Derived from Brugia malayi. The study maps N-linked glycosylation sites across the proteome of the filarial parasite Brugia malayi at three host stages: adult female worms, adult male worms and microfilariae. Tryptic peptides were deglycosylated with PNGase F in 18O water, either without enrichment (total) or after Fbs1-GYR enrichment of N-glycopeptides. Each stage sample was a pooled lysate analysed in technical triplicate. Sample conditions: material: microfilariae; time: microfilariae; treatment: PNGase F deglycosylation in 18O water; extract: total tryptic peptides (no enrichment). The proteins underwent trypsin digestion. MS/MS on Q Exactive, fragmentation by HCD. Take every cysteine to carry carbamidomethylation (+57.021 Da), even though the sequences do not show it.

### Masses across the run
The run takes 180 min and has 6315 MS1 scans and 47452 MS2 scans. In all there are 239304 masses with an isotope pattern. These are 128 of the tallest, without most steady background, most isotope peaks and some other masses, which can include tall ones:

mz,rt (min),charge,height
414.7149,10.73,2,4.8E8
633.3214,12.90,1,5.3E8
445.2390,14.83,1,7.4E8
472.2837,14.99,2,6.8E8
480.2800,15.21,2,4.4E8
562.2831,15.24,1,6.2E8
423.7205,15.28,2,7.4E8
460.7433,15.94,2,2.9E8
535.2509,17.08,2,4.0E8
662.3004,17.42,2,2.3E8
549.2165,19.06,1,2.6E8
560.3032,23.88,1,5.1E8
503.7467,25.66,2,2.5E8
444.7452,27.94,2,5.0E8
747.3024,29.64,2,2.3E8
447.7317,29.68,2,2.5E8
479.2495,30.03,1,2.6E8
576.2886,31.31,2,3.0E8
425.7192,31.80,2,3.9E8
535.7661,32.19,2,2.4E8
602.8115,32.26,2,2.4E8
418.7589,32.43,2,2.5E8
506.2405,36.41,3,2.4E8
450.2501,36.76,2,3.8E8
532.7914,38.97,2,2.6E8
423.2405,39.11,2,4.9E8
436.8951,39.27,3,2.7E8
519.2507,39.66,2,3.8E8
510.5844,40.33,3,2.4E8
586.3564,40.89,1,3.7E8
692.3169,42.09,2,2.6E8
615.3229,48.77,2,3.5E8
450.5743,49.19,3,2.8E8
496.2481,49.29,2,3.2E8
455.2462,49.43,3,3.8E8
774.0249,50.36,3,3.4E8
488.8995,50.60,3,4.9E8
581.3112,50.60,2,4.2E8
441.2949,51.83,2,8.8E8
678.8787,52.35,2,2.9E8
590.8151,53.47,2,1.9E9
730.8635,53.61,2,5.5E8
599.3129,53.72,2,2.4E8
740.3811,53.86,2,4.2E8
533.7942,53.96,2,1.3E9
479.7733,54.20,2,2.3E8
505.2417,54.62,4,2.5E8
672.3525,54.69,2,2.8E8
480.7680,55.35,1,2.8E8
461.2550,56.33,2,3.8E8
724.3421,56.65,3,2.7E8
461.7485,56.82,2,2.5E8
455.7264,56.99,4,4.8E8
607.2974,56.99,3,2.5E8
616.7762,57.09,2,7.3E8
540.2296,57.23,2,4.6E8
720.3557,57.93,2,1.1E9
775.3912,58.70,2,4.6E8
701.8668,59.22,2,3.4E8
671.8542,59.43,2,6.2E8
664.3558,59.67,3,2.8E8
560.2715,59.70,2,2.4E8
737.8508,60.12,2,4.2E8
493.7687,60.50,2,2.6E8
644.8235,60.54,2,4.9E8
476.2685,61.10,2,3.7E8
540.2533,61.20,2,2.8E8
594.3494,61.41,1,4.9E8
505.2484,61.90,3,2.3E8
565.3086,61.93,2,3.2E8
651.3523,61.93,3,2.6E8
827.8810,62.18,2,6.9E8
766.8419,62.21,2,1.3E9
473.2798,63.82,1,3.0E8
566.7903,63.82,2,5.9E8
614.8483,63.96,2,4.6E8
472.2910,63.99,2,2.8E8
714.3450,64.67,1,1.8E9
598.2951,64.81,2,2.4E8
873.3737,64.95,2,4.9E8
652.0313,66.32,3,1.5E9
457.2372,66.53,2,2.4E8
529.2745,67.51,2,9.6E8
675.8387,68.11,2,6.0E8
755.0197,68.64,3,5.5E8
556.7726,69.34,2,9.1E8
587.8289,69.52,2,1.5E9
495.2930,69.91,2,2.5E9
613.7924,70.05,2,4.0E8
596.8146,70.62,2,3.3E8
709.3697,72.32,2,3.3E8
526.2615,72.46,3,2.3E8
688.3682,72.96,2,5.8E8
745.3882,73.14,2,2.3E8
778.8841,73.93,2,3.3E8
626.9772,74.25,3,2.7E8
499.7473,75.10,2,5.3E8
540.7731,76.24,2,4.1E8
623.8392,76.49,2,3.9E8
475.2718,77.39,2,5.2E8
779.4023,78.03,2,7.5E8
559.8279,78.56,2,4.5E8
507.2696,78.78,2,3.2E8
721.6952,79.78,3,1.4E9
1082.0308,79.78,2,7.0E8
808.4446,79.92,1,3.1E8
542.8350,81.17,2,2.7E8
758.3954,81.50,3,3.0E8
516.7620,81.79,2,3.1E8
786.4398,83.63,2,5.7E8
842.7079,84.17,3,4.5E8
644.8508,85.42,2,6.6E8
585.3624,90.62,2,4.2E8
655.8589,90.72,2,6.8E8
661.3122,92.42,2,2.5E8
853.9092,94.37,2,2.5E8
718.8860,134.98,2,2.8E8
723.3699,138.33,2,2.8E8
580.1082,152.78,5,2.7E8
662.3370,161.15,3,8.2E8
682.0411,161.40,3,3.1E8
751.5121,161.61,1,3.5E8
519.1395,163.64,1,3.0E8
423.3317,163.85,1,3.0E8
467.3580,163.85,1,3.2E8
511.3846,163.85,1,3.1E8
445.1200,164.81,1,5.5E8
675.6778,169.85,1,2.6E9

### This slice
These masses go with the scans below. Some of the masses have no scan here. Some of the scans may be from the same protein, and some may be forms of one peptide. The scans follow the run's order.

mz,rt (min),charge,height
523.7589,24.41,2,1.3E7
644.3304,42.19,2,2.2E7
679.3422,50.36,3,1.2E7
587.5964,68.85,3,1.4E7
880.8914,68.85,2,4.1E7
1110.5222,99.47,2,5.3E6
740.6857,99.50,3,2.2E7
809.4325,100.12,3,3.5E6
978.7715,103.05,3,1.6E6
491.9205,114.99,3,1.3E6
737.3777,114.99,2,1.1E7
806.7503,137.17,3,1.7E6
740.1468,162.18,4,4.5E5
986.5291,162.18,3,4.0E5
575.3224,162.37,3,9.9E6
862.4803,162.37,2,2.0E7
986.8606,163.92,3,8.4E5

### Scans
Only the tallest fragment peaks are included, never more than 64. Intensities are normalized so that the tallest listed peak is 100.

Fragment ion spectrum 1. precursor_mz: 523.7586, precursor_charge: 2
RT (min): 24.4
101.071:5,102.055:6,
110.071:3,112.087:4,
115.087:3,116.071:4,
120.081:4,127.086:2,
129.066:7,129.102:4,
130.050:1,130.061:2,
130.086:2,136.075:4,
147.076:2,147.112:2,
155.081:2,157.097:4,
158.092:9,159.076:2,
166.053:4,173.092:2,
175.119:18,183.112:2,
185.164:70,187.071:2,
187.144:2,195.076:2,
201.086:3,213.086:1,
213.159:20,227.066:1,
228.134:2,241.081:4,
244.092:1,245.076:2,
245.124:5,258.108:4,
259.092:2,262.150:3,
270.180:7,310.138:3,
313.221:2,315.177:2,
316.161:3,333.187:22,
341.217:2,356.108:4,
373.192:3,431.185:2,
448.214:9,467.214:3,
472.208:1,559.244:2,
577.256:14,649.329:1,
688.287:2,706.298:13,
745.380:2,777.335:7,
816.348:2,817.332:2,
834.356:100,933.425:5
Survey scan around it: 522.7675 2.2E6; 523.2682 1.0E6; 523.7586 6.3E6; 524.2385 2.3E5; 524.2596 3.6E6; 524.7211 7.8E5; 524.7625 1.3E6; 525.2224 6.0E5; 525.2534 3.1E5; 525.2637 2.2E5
Ions assigned:
| m/z | ion |
|---|---|
| 175.119 | y1 |
| 262.150 | y2 |
| 333.187 | y3 |
| 448.214 | y4 |
| 577.256 | y5 |
| 706.298 | y6 |
| 777.335 | y7 |
| 834.356 | y8 |
| 933.425 | y9 |
| 467.214 | y9(2+) |
| 213.159 | b2 |
| 270.180 | b3 |
| 341.217 | b4 |
| 158.092 | y1-NH3 |
| 245.124 | y2-NH3 |
| 315.177 | y3-H2O |
| 316.161 | y3-NH3 |
| 431.185 | y4-NH3 |
| 559.244 | y5-H2O |
| 688.287 | y6-H2O |
| 816.348 | y8-H2O |
| 817.332 | y8-NH3 |
| 185.164 | a2 |
| 313.221 | a4 |
| 101.071 | int GA-CO |
| 129.066 | int GA |
| 129.102 | int VG-CO |
| 157.097 | int VG |
| 159.076 | int AS |
| 173.092 | int AE-CO |
| 187.071 | int DA |
| 201.086 | int AE |
| 227.066 | int ED-H2O |
| 228.134 | int VGA |
| 241.081 | int EE-H2O |
| 245.076 | int ED |
| 258.108 | int GAE |
| 259.092 | int EE |
| 102.055 | immonium E |
| 112.087 | immonium R-NH3 |
ID: LVGAEEDASR [99%]
Source protein: Heat shock protein 90 (bma-hsp-90, A0A0H5S7Y7)

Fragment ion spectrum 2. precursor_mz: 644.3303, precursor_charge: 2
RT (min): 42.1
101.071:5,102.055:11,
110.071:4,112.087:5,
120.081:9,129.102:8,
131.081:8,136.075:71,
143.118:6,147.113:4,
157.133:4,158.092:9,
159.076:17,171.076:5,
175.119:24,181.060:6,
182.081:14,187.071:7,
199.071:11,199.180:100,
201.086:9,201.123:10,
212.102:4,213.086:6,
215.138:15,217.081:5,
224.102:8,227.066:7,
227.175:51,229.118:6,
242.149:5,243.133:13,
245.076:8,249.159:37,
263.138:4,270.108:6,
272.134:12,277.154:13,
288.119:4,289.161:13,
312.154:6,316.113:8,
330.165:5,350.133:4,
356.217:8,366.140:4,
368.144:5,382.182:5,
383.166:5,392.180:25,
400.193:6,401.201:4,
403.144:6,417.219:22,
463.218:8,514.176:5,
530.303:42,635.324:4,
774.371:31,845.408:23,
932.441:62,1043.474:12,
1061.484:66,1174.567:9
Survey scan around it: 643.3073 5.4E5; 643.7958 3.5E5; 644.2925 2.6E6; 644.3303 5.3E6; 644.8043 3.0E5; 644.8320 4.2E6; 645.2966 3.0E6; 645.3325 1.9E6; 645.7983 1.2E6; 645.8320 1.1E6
Ions assigned:
| m/z | ion |
|---|---|
| 175.119 | y1 |
| 289.161 | y2 |
| 417.219 | y3 |
| 530.303 | y4 |
| 774.371 | y6 |
| 845.408 | y7 |
| 932.441 | y8 |
| 1061.484 | y9 |
| 1174.567 | y10 |
| 227.175 | b2 |
| 356.217 | b3 |
| 158.092 | y1-NH3 |
| 272.134 | y2-NH3 |
| 400.193 | y3-NH3 |
| 1043.474 | y9-H2O |
| 199.180 | a2 |
| 635.324 | precursor-H2O(2+) |
| 131.081 | int SA-CO |
| 159.076 | int SA |
| 199.071 | int ES-H2O |
| 201.086 | int AE |
| 201.123 | int DI-CO |
| 215.138 | int LE-CO |
| 217.081 | int ES |
| 227.066 | int ED-H2O |
| 229.118 | int DI |
| 242.149 | int IQ |
| 243.133 | int LE |
| 245.076 | int ED |
| 270.108 | int ESA-H2O |
| 288.119 | int ESA |
| 312.154 | int LES-H2O |
| 316.113 | int AED |
| 330.165 | int LES |
| 401.201 | int LESA |
| 403.144 | int SAED |
| 101.071 | immonium Q |
| 102.055 | immonium E |
| 112.087 | immonium R-NH3 |
ID: ILESAEDIQNR [99%]
Source protein: BMA-SPC-1 (Bma-spc-1, A0A0H5S2L4)

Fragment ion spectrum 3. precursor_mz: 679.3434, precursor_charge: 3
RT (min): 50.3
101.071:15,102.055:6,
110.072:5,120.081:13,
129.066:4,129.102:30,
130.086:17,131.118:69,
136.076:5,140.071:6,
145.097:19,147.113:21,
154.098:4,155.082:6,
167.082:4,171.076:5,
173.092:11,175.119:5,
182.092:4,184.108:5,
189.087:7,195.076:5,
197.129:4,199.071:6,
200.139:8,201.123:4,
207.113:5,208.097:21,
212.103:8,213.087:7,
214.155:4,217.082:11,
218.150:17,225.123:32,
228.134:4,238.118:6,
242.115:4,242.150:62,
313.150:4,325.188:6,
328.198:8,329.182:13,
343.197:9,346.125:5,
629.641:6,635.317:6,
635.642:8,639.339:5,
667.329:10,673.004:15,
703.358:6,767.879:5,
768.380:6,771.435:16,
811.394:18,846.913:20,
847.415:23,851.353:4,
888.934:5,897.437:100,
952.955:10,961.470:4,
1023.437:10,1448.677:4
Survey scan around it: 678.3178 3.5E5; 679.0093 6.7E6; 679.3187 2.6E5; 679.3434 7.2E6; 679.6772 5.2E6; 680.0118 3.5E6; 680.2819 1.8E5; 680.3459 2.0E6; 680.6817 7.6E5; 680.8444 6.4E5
Ions assigned:
| m/z | ion |
|---|---|
| 147.113 | y1 |
| 218.150 | y2 |
| 771.435 | y7 |
| 703.358 | y12(2+) |
| 767.879 | y13(2+) |
| 811.394 | y14(2+) |
| 846.913 | y15(2+) |
| 897.437 | y16(2+) |
| 961.470 | y17(2+) |
| 242.150 | b2 |
| 343.197 | b3 |
| 129.102 | y1-H2O |
| 130.086 | y1-NH3 |
| 200.139 | y2-H2O |
| 201.123 | y2-NH3 |
| 328.198 | y3-H2O |
| 329.182 | y3-NH3 |
| 952.955 | y17-NH3(2+) |
| 225.123 | b2-NH3 |
| 325.188 | b3-H2O |
| 214.155 | a2 |
| 673.004 | precursor-H2O(3+) |
| 145.097 | int TA-CO |
| 155.082 | int TA-H2O |
| 173.092 | int TA |
| 189.087 | int SE-CO |
| 199.071 | int SE-H2O |
| 213.087 | int DP |
| 217.082 | int SE |
| 228.134 | int NL |
| 313.150 | int PTN |
| 346.125 | int SEE |
| 101.071 | immonium Q |
| 102.055 | immonium E |
| 120.081 | immonium F |
| 768.380 | y13(2+) M+1 |
| 847.415 | y15(2+) M+1 |
ID: LQTASEESFRDPTNLQAK at M+1 [99%]
Source protein: BMA-SPC-1 (Bma-spc-1, A0A0H5S2L4)

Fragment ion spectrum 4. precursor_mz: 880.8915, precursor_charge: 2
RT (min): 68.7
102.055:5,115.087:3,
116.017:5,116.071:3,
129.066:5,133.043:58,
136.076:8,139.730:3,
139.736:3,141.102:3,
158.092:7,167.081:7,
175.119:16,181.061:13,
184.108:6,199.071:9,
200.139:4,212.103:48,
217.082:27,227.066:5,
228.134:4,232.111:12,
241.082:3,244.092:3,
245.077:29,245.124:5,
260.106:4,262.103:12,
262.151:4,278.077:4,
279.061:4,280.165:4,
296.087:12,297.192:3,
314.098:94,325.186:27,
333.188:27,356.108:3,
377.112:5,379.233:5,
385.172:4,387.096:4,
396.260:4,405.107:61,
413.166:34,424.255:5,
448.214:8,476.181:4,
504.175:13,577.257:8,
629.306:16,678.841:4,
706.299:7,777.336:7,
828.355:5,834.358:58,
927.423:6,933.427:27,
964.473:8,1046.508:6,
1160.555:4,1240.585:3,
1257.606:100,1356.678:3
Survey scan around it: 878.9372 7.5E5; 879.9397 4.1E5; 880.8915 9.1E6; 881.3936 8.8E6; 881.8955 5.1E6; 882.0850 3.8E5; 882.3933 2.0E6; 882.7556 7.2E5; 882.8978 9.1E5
Against scan 1, the neutral mass is about 714.27 Da heavier. The peaks in common include that scan's y2, y3, y4, y5, y6, y7, y8 and y9. Moved by the same mass: scan 1's b2 to 927.423 (b8 here).
Ions assigned:
| m/z | ion |
|---|---|
| 175.119 | y1 |
| 262.151 | y2 |
| 333.188 | y3 |
| 448.214 | y4 |
| 577.257 | y5 |
| 706.299 | y6 |
| 777.336 | y7 |
| 834.358 | y8 |
| 933.427 | y9 |
| 1046.508 | y10 |
| 1160.555 | y11 |
| 1257.606 | y12 |
| 629.306 | y12(2+) |
| 1356.678 | y13 |
| 678.841 | y13(2+) |
| 245.077 | b2 |
| 405.107 | b3 |
| 504.175 | b4 |
| 828.355 | b7 |
| 927.423 | b8 |
| 158.092 | y1-NH3 |
| 245.124 | y2-NH3 |
| 1240.585 | y12-NH3 |
| 227.066 | b2-H2O |
| 387.096 | b3-H2O |
| 217.082 | a2 |
| 377.112 | a3 |
| 476.181 | a4 |
| 129.066 | int GA |
| 184.108 | int PN-CO |
| 200.139 | int NL-CO |
| 212.103 | int PN |
| 228.134 | int NL |
| 232.111 | int CV-CO |
| 260.106 | int CV |
| 325.186 | int PNL |
| 424.255 | int VPNL |
| 102.055 | immonium E |
| 133.043 | immonium C(cam) |
ID: DECVPNLVGAEEDASR [99%]
Source protein: Heat shock protein 90 (bma-hsp-90, A0A0H5S7Y7)

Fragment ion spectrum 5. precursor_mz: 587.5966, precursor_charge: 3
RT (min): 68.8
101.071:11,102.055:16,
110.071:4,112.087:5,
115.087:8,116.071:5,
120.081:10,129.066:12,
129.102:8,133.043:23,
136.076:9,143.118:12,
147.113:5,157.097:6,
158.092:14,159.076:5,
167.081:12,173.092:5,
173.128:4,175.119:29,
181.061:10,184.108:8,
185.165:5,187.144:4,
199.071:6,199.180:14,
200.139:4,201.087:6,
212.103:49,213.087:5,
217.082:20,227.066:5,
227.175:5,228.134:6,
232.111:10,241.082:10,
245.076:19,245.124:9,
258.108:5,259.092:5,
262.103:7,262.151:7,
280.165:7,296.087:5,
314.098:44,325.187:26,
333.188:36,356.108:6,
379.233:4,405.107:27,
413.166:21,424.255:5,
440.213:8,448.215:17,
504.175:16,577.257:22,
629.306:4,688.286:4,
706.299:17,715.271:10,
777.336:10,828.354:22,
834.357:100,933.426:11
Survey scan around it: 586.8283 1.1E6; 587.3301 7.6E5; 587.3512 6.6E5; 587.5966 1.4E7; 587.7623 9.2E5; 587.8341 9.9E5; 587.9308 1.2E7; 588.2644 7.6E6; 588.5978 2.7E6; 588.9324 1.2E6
Same neutral mass as scan 4, in a different charge state and at about the same time. Recurring here: that scan's y3, y4, y5, y6, y7, y8, y9 and y12(2+).
Ions assigned:
| m/z | ion |
|---|---|
| 175.119 | y1 |
| 262.151 | y2 |
| 333.188 | y3 |
| 448.215 | y4 |
| 577.257 | y5 |
| 706.299 | y6 |
| 777.336 | y7 |
| 834.357 | y8 |
| 933.426 | y9 |
| 629.306 | y12(2+) |
| 245.076 | b2 |
| 405.107 | b3 |
| 504.175 | b4 |
| 715.271 | b6 |
| 828.354 | b7 |
| 158.092 | y1-NH3 |
| 245.124 | y2-NH3 |
| 688.286 | y6-H2O |
| 227.066 | b2-H2O |
| 217.082 | a2 |
| 101.071 | int GA-CO |
| 129.066 | int GA |
| 129.102 | int VG-CO |
| 157.097 | int VG |
| 159.076 | int AS |
| 173.092 | int AE-CO |
| 184.108 | int PN-CO |
| 200.139 | int NL-CO |
| 201.087 | int AE |
| 212.103 | int PN |
| 228.134 | int NL |
| 241.082 | int EE-H2O |
| 258.108 | int GAE |
| 259.092 | int EE |
| 325.187 | int PNL |
| 424.255 | int VPNL |
| 102.055 | immonium E |
| 112.087 | immonium R-NH3 |
| 133.043 | immonium C(cam) |
ID: DECVPNLVGAEEDASR [99%]
Source protein: Heat shock protein 90 (bma-hsp-90, A0A0H5S7Y7)

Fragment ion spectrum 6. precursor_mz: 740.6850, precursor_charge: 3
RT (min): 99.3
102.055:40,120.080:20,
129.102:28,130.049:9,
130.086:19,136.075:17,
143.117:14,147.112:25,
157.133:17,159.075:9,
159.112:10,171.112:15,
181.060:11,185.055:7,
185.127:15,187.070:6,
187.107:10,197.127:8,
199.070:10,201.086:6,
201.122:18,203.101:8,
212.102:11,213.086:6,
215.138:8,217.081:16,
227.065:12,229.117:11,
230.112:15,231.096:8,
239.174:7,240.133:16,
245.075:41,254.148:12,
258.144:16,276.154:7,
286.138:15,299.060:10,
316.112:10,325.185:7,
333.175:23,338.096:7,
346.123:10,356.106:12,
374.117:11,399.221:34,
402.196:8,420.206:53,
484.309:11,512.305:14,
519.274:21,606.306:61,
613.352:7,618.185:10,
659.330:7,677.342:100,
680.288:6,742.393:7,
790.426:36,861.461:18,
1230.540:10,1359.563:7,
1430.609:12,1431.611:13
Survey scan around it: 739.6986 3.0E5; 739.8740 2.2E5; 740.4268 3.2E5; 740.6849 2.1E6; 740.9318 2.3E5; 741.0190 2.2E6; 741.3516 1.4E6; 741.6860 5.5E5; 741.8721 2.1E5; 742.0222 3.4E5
Ions assigned:
| m/z | ion |
|---|---|
| 147.112 | y1 |
| 276.154 | y2 |
| 333.175 | y3 |
| 420.206 | y4 |
| 519.274 | y5 |
| 606.306 | y6 |
| 677.342 | y7 |
| 790.426 | y8 |
| 861.461 | y9 |
| 171.112 | b2 |
| 399.221 | b4 |
| 512.305 | b5 |
| 613.352 | b6 |
| 742.393 | b7 |
| 1230.540 | b11 |
| 1359.563 | b12 |
| 1430.609 | b13 |
| 129.102 | y1-H2O |
| 130.086 | y1-NH3 |
| 258.144 | y2-H2O |
| 402.196 | y4-H2O |
| 659.330 | y7-H2O |
| 143.117 | a2 |
| 484.309 | a5 |
| 157.133 | int AI-CO |
| 159.075 | int AS |
| 159.112 | int SV-CO |
| 185.127 | int AI |
| 187.070 | int GE |
| 187.107 | int SV |
| 197.127 | int IT-H2O |
| 201.086 | int EA |
| 201.122 | int LD-CO |
| 203.101 | int TE-CO |
| 213.086 | int TE-H2O |
| 215.138 | int IT |
| 217.081 | int ED-CO |
| 227.065 | int ED-H2O |
| 229.117 | int LD |
| 231.096 | int TE |
| 245.075 | int ED |
| 286.138 | int GLD |
| 316.112 | int DEA |
| 346.123 | int TED |
| 356.106 | int EDE-H2O |
| 374.117 | int EDE |
| 102.055 | immonium E |
| 1431.611 | b13 M+1 |
ID: LGLDITEDEEDEAIASVSGEK [99%]
Source protein: Heat shock protein 90 (bma-hsp-90, A0A0H5S7Y7)

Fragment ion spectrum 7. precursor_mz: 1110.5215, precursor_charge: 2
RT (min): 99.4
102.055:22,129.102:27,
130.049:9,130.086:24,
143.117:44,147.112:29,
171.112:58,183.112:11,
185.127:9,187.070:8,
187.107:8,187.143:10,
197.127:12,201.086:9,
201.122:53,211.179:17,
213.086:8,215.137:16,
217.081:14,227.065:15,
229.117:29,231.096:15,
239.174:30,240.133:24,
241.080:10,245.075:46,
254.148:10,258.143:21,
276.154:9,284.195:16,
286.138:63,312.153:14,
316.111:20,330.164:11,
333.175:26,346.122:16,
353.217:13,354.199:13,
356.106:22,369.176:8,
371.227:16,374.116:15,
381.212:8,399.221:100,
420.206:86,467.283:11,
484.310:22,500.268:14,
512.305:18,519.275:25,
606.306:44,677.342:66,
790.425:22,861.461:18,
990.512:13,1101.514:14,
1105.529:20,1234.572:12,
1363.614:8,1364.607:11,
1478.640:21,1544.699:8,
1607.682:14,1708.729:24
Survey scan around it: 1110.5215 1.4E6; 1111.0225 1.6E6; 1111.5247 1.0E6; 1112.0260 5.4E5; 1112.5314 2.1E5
The same neutral mass as scan 6, in a different charge state and at about the same time. Shared peaks include that scan's y2, y3, y4, y5, y6, y7, y8 and y9.
Ions assigned:
| m/z | ion |
|---|---|
| 147.112 | y1 |
| 276.154 | y2 |
| 333.175 | y3 |
| 420.206 | y4 |
| 519.275 | y5 |
| 606.306 | y6 |
| 677.342 | y7 |
| 790.425 | y8 |
| 861.461 | y9 |
| 990.512 | y10 |
| 1105.529 | y11 |
| 1234.572 | y12 |
| 1363.614 | y13 |
| 1478.640 | y14 |
| 1607.682 | y15 |
| 1708.729 | y16 |
| 171.112 | b2 |
| 284.195 | b3 |
| 399.221 | b4 |
| 512.305 | b5 |
| 129.102 | y1-H2O |
| 130.086 | y1-NH3 |
| 258.143 | y2-H2O |
| 381.212 | b4-H2O |
| 143.117 | a2 |
| 371.227 | a4 |
| 484.310 | a5 |
| 1101.514 | precursor-H2O(2+) |
| 185.127 | int AI |
| 187.070 | int GE |
| 187.107 | int SV |
| 187.143 | int IT-CO |
| 197.127 | int IT-H2O |
| 201.086 | int EA |
| 201.122 | int LD-CO |
| 213.086 | int TE-H2O |
| 215.137 | int IT |
| 217.081 | int ED-CO |
| 227.065 | int ED-H2O |
| 229.117 | int LD |
| 231.096 | int TE |
| 245.075 | int ED |
| 286.138 | int GLD |
| 312.153 | int DIT-H2O |
| 316.111 | int DEA |
| 330.164 | int DIT |
| 346.122 | int TED |
| 356.106 | int EDE-H2O |
| 374.116 | int EDE |
| 102.055 | immonium E |
| 1364.607 | y13 M+1 |
ID: LGLDITEDEEDEAIASVSGEK [99%]
Source protein: Heat shock protein 90 (bma-hsp-90, A0A0H5S7Y7)

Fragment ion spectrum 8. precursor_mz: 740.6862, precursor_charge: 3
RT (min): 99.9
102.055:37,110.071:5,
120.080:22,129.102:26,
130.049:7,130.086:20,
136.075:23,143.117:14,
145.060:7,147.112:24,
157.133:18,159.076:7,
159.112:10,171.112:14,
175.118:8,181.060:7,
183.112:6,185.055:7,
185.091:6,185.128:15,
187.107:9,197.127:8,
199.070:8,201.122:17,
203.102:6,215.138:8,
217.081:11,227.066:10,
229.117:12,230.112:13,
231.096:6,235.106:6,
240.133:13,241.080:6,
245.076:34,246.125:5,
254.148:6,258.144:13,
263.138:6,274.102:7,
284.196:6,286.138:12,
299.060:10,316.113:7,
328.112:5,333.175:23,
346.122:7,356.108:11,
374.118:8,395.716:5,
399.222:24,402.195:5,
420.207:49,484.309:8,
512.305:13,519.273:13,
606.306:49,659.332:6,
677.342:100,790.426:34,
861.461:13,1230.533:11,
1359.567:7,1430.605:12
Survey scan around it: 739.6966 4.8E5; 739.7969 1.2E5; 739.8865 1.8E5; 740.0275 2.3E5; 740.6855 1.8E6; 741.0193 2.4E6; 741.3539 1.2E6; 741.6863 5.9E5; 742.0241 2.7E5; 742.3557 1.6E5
The same precursor as scan 6. Recurring here: scan 6's y1, y3, y4, y5, y6, y7, y8 and y9.
Ions assigned:
| m/z | ion |
|---|---|
| 147.112 | y1 |
| 333.175 | y3 |
| 420.207 | y4 |
| 519.273 | y5 |
| 606.306 | y6 |
| 677.342 | y7 |
| 790.426 | y8 |
| 395.716 | y8(2+) |
| 861.461 | y9 |
| 171.112 | b2 |
| 284.196 | b3 |
| 399.222 | b4 |
| 512.305 | b5 |
| 1230.533 | b11 |
| 1359.567 | b12 |
| 1430.605 | b13 |
| 129.102 | y1-H2O |
| 130.086 | y1-NH3 |
| 258.144 | y2-H2O |
| 402.195 | y4-H2O |
| 659.332 | y7-H2O |
| 143.117 | a2 |
| 484.309 | a5 |
| 145.060 | int SG |
| 157.133 | int AI-CO |
| 159.076 | int AS |
| 159.112 | int SV-CO |
| 185.128 | int AI |
| 187.107 | int SV |
| 197.127 | int IT-H2O |
| 201.122 | int LD-CO |
| 203.102 | int TE-CO |
| 215.138 | int IT |
| 217.081 | int ED-CO |
| 227.066 | int ED-H2O |
| 229.117 | int LD |
| 231.096 | int TE |
| 245.076 | int ED |
| 274.102 | int SGE |
| 286.138 | int GLD |
| 316.113 | int DEA |
| 328.112 | int TED-H2O |
| 346.122 | int TED |
| 356.108 | int EDE-H2O |
| 374.118 | int EDE |
| 102.055 | immonium E |
ID: LGLDITEDEEDEAIASVSGEK [99%]
Source protein: Heat shock protein 90 (bma-hsp-90, A0A0H5S7Y7)

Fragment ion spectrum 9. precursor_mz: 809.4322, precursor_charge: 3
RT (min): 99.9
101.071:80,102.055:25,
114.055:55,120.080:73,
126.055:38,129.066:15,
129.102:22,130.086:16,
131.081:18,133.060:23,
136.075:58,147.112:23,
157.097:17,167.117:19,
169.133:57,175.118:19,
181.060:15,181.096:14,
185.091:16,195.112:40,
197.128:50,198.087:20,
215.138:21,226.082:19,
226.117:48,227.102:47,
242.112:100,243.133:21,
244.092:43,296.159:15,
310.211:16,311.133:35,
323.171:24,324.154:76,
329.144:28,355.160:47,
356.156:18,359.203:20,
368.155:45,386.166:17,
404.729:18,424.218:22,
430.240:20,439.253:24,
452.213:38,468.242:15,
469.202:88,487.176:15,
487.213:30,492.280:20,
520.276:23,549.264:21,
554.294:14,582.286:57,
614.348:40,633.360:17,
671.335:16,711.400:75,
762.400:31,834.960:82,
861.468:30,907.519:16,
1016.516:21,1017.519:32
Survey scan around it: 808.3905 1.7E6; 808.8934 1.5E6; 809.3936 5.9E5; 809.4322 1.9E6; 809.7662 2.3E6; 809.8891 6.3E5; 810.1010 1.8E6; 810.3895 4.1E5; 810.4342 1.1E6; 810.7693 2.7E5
Ions assigned:
| m/z | ion |
|---|---|
| 147.112 | y1 |
| 614.348 | y5 |
| 711.400 | y6 |
| 404.729 | y7(2+) |
| 907.519 | y8 |
| 834.960 | y15(2+) |
| 114.055 | b1 |
| 242.112 | b2 |
| 329.144 | b3 |
| 386.166 | b4 |
| 487.213 | b5 |
| 671.335 | b7 |
| 129.102 | y1-H2O |
| 130.086 | y1-NH3 |
| 311.133 | b3-H2O |
| 368.155 | b4-H2O |
| 469.202 | b5-H2O |
| 582.286 | b6-H2O |
| 310.211 | int PVL |
| 323.171 | int PPQ |
| 324.154 | int PPE |
| 355.160 | int PQE |
| 439.253 | int EPVL |
| 452.213 | int PPQE |
| 468.242 | int PQEI |
| 520.276 | int PPEPV |
| 549.264 | int PPPQE |
| 633.360 | int PPEPVL |
| 101.071 | immonium Q |
| 102.055 | immonium E |
ID: (ac)-AQSGTIASPPEPVLEVPPPQEIK [99%]
Source protein: BMA-SPC-1 (Bma-spc-1, A0A0H5S2L4)
Probable co-eluting peptide: DQNEIYYLFAPSR (2+), giving y1 175.118, b2 244.092, y3 359.203, y4 430.240, b4 487.176, y8 1016.516

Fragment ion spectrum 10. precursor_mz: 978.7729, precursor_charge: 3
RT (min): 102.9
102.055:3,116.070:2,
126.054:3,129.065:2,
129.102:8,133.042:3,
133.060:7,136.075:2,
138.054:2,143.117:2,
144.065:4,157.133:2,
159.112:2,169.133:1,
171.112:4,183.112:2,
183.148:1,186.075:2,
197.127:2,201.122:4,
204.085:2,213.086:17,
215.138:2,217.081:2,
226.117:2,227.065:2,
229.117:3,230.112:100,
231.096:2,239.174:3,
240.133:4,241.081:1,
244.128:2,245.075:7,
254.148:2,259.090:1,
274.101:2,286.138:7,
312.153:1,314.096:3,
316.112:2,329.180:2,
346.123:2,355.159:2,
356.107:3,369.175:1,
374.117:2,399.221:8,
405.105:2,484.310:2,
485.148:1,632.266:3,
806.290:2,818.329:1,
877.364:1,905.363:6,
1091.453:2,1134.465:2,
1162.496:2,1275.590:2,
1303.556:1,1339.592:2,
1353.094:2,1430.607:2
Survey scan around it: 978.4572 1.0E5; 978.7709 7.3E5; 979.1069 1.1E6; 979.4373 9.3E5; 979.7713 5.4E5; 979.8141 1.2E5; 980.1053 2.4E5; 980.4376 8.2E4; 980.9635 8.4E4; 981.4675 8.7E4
Relative to scan 8, this peptide measures about 714.26 Da heavier. Shared peaks include scan 8's b2, b4 and b13. Moved by the same mass: scan 8's y4 to 1134.465 (y10 here).
Ions assigned:
| m/z | ion |
|---|---|
| 133.060 | y1 |
| 230.112 | y2 |
| 329.180 | y3 |
| 1134.465 | y10 |
| 171.112 | b2 |
| 399.221 | b4 |
| 1430.607 | b13 |
| 1303.556 | b24(2+) |
| 1353.094 | b25(2+) |
| 213.086 | y2-NH3 |
| 312.153 | y3-NH3 |
| 143.117 | a2 |
| 169.133 | int VP-CO |
| 197.127 | int VP |
| 201.122 | int LD-CO |
| 215.138 | int IT |
| 217.081 | int ED-CO |
| 227.065 | int ED-H2O |
| 229.117 | int LD |
| 231.096 | int TE |
| 241.081 | int EE-H2O |
| 244.128 | int KD |
| 245.075 | int ED |
| 259.090 | int EE |
| 274.101 | int SGE |
| 286.138 | int GLD |
| 316.112 | int DEA |
| 346.123 | int TED |
| 356.107 | int EDE-H2O |
| 374.117 | int EDE |
| 405.105 | int DEC |
| 102.055 | immonium E |
| 133.042 | immonium C(cam) |
ID: LGLDITEDEEDEAIASVSGEKDECVPN [90%]
Source protein: Heat shock protein 90 (bma-hsp-90, A0A0H5S7Y7)

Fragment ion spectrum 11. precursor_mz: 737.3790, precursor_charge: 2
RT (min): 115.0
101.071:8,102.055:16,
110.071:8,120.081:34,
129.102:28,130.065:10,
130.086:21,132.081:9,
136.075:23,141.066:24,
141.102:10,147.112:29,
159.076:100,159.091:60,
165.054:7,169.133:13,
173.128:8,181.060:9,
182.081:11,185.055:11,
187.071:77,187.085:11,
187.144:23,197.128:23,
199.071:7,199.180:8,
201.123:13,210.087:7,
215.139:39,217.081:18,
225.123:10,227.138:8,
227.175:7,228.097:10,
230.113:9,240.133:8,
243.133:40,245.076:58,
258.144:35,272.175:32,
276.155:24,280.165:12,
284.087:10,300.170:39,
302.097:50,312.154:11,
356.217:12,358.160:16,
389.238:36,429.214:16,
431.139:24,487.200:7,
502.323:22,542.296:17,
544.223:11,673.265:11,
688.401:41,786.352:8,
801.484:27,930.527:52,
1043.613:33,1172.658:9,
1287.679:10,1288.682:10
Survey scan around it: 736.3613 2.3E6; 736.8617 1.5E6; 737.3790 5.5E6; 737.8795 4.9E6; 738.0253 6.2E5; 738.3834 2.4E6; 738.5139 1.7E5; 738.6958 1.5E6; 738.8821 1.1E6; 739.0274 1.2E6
Ions assigned:
| m/z | ion |
|---|---|
| 147.112 | y1 |
| 276.155 | y2 |
| 389.238 | y3 |
| 502.323 | y4 |
| 688.401 | y5 |
| 801.484 | y6 |
| 930.527 | y7 |
| 1043.613 | y8 |
| 1172.658 | y9 |
| 1287.679 | y10 |
| 187.071 | b2 |
| 302.097 | b3 |
| 431.139 | b4 |
| 544.223 | b5 |
| 673.265 | b6 |
| 786.352 | b7 |
| 129.102 | y1-H2O |
| 130.086 | y1-NH3 |
| 258.144 | y2-H2O |
| 284.087 | b3-H2O |
| 159.076 | a2 |
| 199.180 | int IL-CO |
| 215.139 | int EL-CO |
| 217.081 | int DE-CO |
| 225.123 | int EL-H2O |
| 227.175 | int IL |
| 243.133 | int EL |
| 245.076 | int DE |
| 272.175 | int IW-CO |
| 300.170 | int IW |
| 356.217 | int LEI |
| 358.160 | int DEL |
| 429.214 | int EIW |
| 487.200 | int DELE |
| 542.296 | int LEIW |
| 102.055 | immonium E |
| 159.091 | immonium W |
| 1288.682 | y10 M+1 |
ID: DADELEIWILEK [99%]
Source protein: BMA-SPC-1 (Bma-spc-1, A0A0H5S2L4)

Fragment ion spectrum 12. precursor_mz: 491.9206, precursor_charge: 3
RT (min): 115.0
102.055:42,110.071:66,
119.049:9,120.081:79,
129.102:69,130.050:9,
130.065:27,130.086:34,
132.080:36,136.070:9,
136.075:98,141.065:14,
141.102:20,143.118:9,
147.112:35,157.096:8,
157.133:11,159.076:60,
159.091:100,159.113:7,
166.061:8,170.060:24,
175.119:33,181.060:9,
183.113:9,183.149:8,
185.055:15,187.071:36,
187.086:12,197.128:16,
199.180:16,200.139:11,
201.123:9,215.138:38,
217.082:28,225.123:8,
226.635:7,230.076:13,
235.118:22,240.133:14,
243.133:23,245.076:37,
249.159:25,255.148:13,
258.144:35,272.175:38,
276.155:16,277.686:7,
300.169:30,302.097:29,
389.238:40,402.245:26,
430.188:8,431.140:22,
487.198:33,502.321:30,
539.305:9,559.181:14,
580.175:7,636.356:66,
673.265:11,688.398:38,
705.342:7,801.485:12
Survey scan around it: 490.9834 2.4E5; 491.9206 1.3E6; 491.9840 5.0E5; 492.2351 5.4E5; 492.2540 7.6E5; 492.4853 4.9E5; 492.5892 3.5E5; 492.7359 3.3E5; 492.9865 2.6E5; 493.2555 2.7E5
Same neutral mass as scan 11, in a different charge state and at about the same time. The peaks in common include that scan's b4, b6, y1, y2, y3, y4, y5 and y6.
Ions assigned:
| m/z | ion |
|---|---|
| 147.112 | y1 |
| 276.155 | y2 |
| 389.238 | y3 |
| 502.321 | y4 |
| 688.398 | y5 |
| 801.485 | y6 |
| 187.071 | b2 |
| 302.097 | b3 |
| 431.140 | b4 |
| 673.265 | b6 |
| 129.102 | y1-H2O |
| 130.086 | y1-NH3 |
| 258.144 | y2-H2O |
| 159.076 | a2 |
| 487.198 | int DELE |
| 102.055 | immonium E |
| 159.091 | immonium W |
ID: DADELEIWILEK [99%]
Source protein: BMA-SPC-1 (Bma-spc-1, A0A0H5S2L4)

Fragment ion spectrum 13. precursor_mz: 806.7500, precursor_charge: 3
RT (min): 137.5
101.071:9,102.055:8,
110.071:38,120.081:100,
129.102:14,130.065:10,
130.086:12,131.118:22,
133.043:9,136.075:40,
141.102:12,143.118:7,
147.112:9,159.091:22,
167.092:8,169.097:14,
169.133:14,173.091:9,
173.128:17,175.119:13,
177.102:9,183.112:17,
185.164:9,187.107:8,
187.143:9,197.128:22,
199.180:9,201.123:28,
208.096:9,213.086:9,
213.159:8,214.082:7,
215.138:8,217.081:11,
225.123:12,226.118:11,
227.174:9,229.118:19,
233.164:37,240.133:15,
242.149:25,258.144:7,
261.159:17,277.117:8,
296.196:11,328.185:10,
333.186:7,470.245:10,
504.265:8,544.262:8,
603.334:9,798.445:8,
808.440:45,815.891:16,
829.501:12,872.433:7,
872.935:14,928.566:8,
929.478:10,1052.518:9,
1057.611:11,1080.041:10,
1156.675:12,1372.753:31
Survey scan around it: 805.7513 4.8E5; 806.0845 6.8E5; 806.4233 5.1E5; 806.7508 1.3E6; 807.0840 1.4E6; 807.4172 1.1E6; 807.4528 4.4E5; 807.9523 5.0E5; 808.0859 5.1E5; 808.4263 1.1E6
Ions assigned:
| m/z | ion |
|---|---|
| 175.119 | y1 |
| 333.186 | y3 |
| 470.245 | y4 |
| 808.440 | y7 |
| 815.891 | y15(2+) |
| 872.433 | y16(2+) |
| 261.159 | b2 |
| 233.164 | a2 |
| 101.071 | immonium Q |
| 102.055 | immonium E |
| 110.071 | immonium H |
| 120.081 | immonium F |
| 872.935 | y16(2+) M+1 |
ID: LFETALLSSGFSLEDPQLHASR [90%]
Source protein: Heat shock protein 90 (bma-hsp-90, A0A0H5S7Y7)

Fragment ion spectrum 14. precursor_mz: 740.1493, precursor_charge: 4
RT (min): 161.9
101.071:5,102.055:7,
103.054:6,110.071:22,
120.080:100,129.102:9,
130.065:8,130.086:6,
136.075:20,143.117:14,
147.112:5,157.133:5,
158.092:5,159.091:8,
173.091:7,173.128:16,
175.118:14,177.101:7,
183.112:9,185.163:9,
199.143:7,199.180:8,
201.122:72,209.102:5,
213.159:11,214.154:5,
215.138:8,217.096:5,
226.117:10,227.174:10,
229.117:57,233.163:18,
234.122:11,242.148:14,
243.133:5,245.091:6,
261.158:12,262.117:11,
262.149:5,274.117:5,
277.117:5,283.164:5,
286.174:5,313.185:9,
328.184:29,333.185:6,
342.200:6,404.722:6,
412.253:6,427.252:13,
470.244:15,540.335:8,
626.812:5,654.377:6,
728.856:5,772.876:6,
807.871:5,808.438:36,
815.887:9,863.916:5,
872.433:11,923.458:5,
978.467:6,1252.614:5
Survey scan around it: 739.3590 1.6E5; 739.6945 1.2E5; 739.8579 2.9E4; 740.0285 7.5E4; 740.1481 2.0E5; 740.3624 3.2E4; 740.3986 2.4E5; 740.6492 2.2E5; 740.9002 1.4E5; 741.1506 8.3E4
Against scan 13, this peptide measures about 539.34 Da heavier. Recurring here: that scan's y1, y3, y4, y7, y15(2+) and y16(2+).
Ions assigned:
| m/z | ion |
|---|---|
| 175.118 | y1 |
| 262.149 | y2 |
| 333.185 | y3 |
| 470.244 | y4 |
| 808.438 | y7 |
| 404.722 | y7(2+) |
| 923.458 | y8 |
| 1252.614 | y11 |
| 626.812 | y11(2+) |
| 728.856 | y13(2+) |
| 815.887 | y15(2+) |
| 872.433 | y16(2+) |
| 229.117 | b2 |
| 328.184 | b3 |
| 427.252 | b4 |
| 540.335 | b5 |
| 158.092 | y1-NH3 |
| 283.164 | y5-H2O(2+) |
| 863.916 | y16-NH3(2+) |
| 201.122 | a2 |
| 173.091 | int TA |
| 185.163 | int LV-CO |
| 199.143 | int VV |
| 199.180 | int LL-CO |
| 209.102 | int HA |
| 213.159 | int LV |
| 214.154 | int QL-CO |
| 215.138 | int LE-CO |
| 226.117 | int PQ |
| 227.174 | int LL |
| 233.163 | int LF-CO |
| 242.148 | int QL |
| 243.133 | int LE |
| 261.158 | int LF |
| 277.117 | int FE |
| 286.174 | int TAL |
| 101.071 | immonium Q |
| 102.055 | immonium E |
| 110.071 | immonium H |
| 120.080 | immonium F |
ID: DLVVLLFETALLSSGFSLEDPQLHASR [99%]
Source protein: Heat shock protein 90 (bma-hsp-90, A0A0H5S7Y7)

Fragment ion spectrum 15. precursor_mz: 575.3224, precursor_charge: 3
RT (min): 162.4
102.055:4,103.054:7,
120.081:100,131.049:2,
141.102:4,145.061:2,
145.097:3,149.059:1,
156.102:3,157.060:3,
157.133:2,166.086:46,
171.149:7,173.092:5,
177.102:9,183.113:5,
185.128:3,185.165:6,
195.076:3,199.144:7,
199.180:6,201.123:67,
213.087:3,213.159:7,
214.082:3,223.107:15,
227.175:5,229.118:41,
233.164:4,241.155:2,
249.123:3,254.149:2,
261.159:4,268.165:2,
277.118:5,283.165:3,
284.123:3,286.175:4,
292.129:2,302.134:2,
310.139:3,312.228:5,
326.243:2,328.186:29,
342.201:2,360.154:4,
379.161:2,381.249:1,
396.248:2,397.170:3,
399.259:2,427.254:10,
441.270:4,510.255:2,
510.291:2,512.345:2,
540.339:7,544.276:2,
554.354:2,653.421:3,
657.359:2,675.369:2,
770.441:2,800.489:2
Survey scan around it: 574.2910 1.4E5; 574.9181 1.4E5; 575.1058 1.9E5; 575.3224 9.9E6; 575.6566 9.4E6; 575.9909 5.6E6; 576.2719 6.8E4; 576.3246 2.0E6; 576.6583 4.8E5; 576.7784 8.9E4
Against scan 14, this peptide measures about 1233.62 Da lighter. The peaks in common include that scan's b2, b3, b4 and b5.
Ions assigned:
| m/z | ion |
|---|---|
| 166.086 | y1 |
| 223.107 | y2 |
| 310.139 | y3 |
| 397.170 | y4 |
| 510.255 | y5 |
| 229.118 | b2 |
| 328.186 | b3 |
| 427.254 | b4 |
| 540.339 | b5 |
| 653.421 | b6 |
| 800.489 | b7 |
| 292.129 | y3-H2O |
| 379.161 | y4-H2O |
| 201.123 | a2 |
| 399.259 | a4 |
| 512.345 | a5 |
| 145.061 | int SG |
| 145.097 | int TA-CO |
| 157.133 | int AL-CO |
| 171.149 | int VV-CO |
| 173.092 | int TA |
| 185.128 | int AL |
| 185.165 | int LV-CO |
| 199.144 | int VV |
| 199.180 | int LL-CO |
| 213.159 | int LV |
| 227.175 | int LL |
| 233.164 | int LF-CO |
| 249.123 | int FE-CO |
| 261.159 | int LF |
| 268.165 | int TAL-H2O |
| 277.118 | int FE |
| 284.123 | int ETA-H2O |
| 286.175 | int TAL |
| 302.134 | int ETA |
| 312.228 | int LVV |
| 326.243 | int VLL |
| 102.055 | immonium E |
| 120.081 | immonium F |
ID: DLVVLLFETALLSSGF [99%]
Source protein: Heat shock protein 90 (bma-hsp-90, A0A0H5S7Y7)

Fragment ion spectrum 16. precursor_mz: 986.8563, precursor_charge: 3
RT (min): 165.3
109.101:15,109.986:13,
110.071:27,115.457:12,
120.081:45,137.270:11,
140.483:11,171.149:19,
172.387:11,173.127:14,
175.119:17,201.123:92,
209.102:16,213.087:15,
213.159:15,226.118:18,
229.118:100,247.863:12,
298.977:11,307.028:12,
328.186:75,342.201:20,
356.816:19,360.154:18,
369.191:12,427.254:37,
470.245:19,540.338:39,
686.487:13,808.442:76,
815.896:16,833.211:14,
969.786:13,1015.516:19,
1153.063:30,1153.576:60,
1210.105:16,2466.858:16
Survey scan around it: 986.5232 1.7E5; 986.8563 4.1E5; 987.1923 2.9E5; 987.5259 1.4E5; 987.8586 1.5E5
Ions assigned: none
ID: unidentified

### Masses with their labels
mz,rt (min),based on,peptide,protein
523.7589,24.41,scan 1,LVGAEEDASR,bma-hsp-90
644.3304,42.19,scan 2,ILESAEDIQNR,Bma-spc-1
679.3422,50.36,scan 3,LQTASEESFRDPTNLQAK at M+1,Bma-spc-1
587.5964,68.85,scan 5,DECVPNLVGAEEDASR,bma-hsp-90
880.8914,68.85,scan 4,DECVPNLVGAEEDASR,bma-hsp-90
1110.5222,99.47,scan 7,LGLDITEDEEDEAIASVSGEK,bma-hsp-90
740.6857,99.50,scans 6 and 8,LGLDITEDEEDEAIASVSGEK,bma-hsp-90
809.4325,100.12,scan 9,(ac)-AQSGTIASPPEPVLEVPPPQEIK,Bma-spc-1
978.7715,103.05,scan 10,LGLDITEDEEDEAIASVSGEKDECVPN,bma-hsp-90
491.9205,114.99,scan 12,DADELEIWILEK,Bma-spc-1
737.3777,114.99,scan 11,DADELEIWILEK,Bma-spc-1
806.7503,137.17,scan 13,LFETALLSSGFSLEDPQLHASR,bma-hsp-90
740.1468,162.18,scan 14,DLVVLLFETALLSSGFSLEDPQLHASR,bma-hsp-90
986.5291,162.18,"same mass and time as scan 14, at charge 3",DLVVLLFETALLSSGFSLEDPQLHASR,bma-hsp-90
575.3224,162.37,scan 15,DLVVLLFETALLSSGF,bma-hsp-90
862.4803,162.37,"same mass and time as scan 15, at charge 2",DLVVLLFETALLSSGF,bma-hsp-90
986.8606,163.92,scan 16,unknown,-

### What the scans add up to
- Scans 1, 4, 5, 6, 7, 8, 10, 13, 14 and 15: 7 peptides of Heat shock protein 90 (bma-hsp-90, A0A0H5S7Y7). These scans cover residues 643-669 and 676-712 of its 717 residues.
- Scans 2, 3, 9, 11 and 12: 4 peptides of BMA-SPC-1 (Bma-spc-1, A0A0H5S2L4). These scans cover residues 2-35 and 69-98 of its 2424 residues.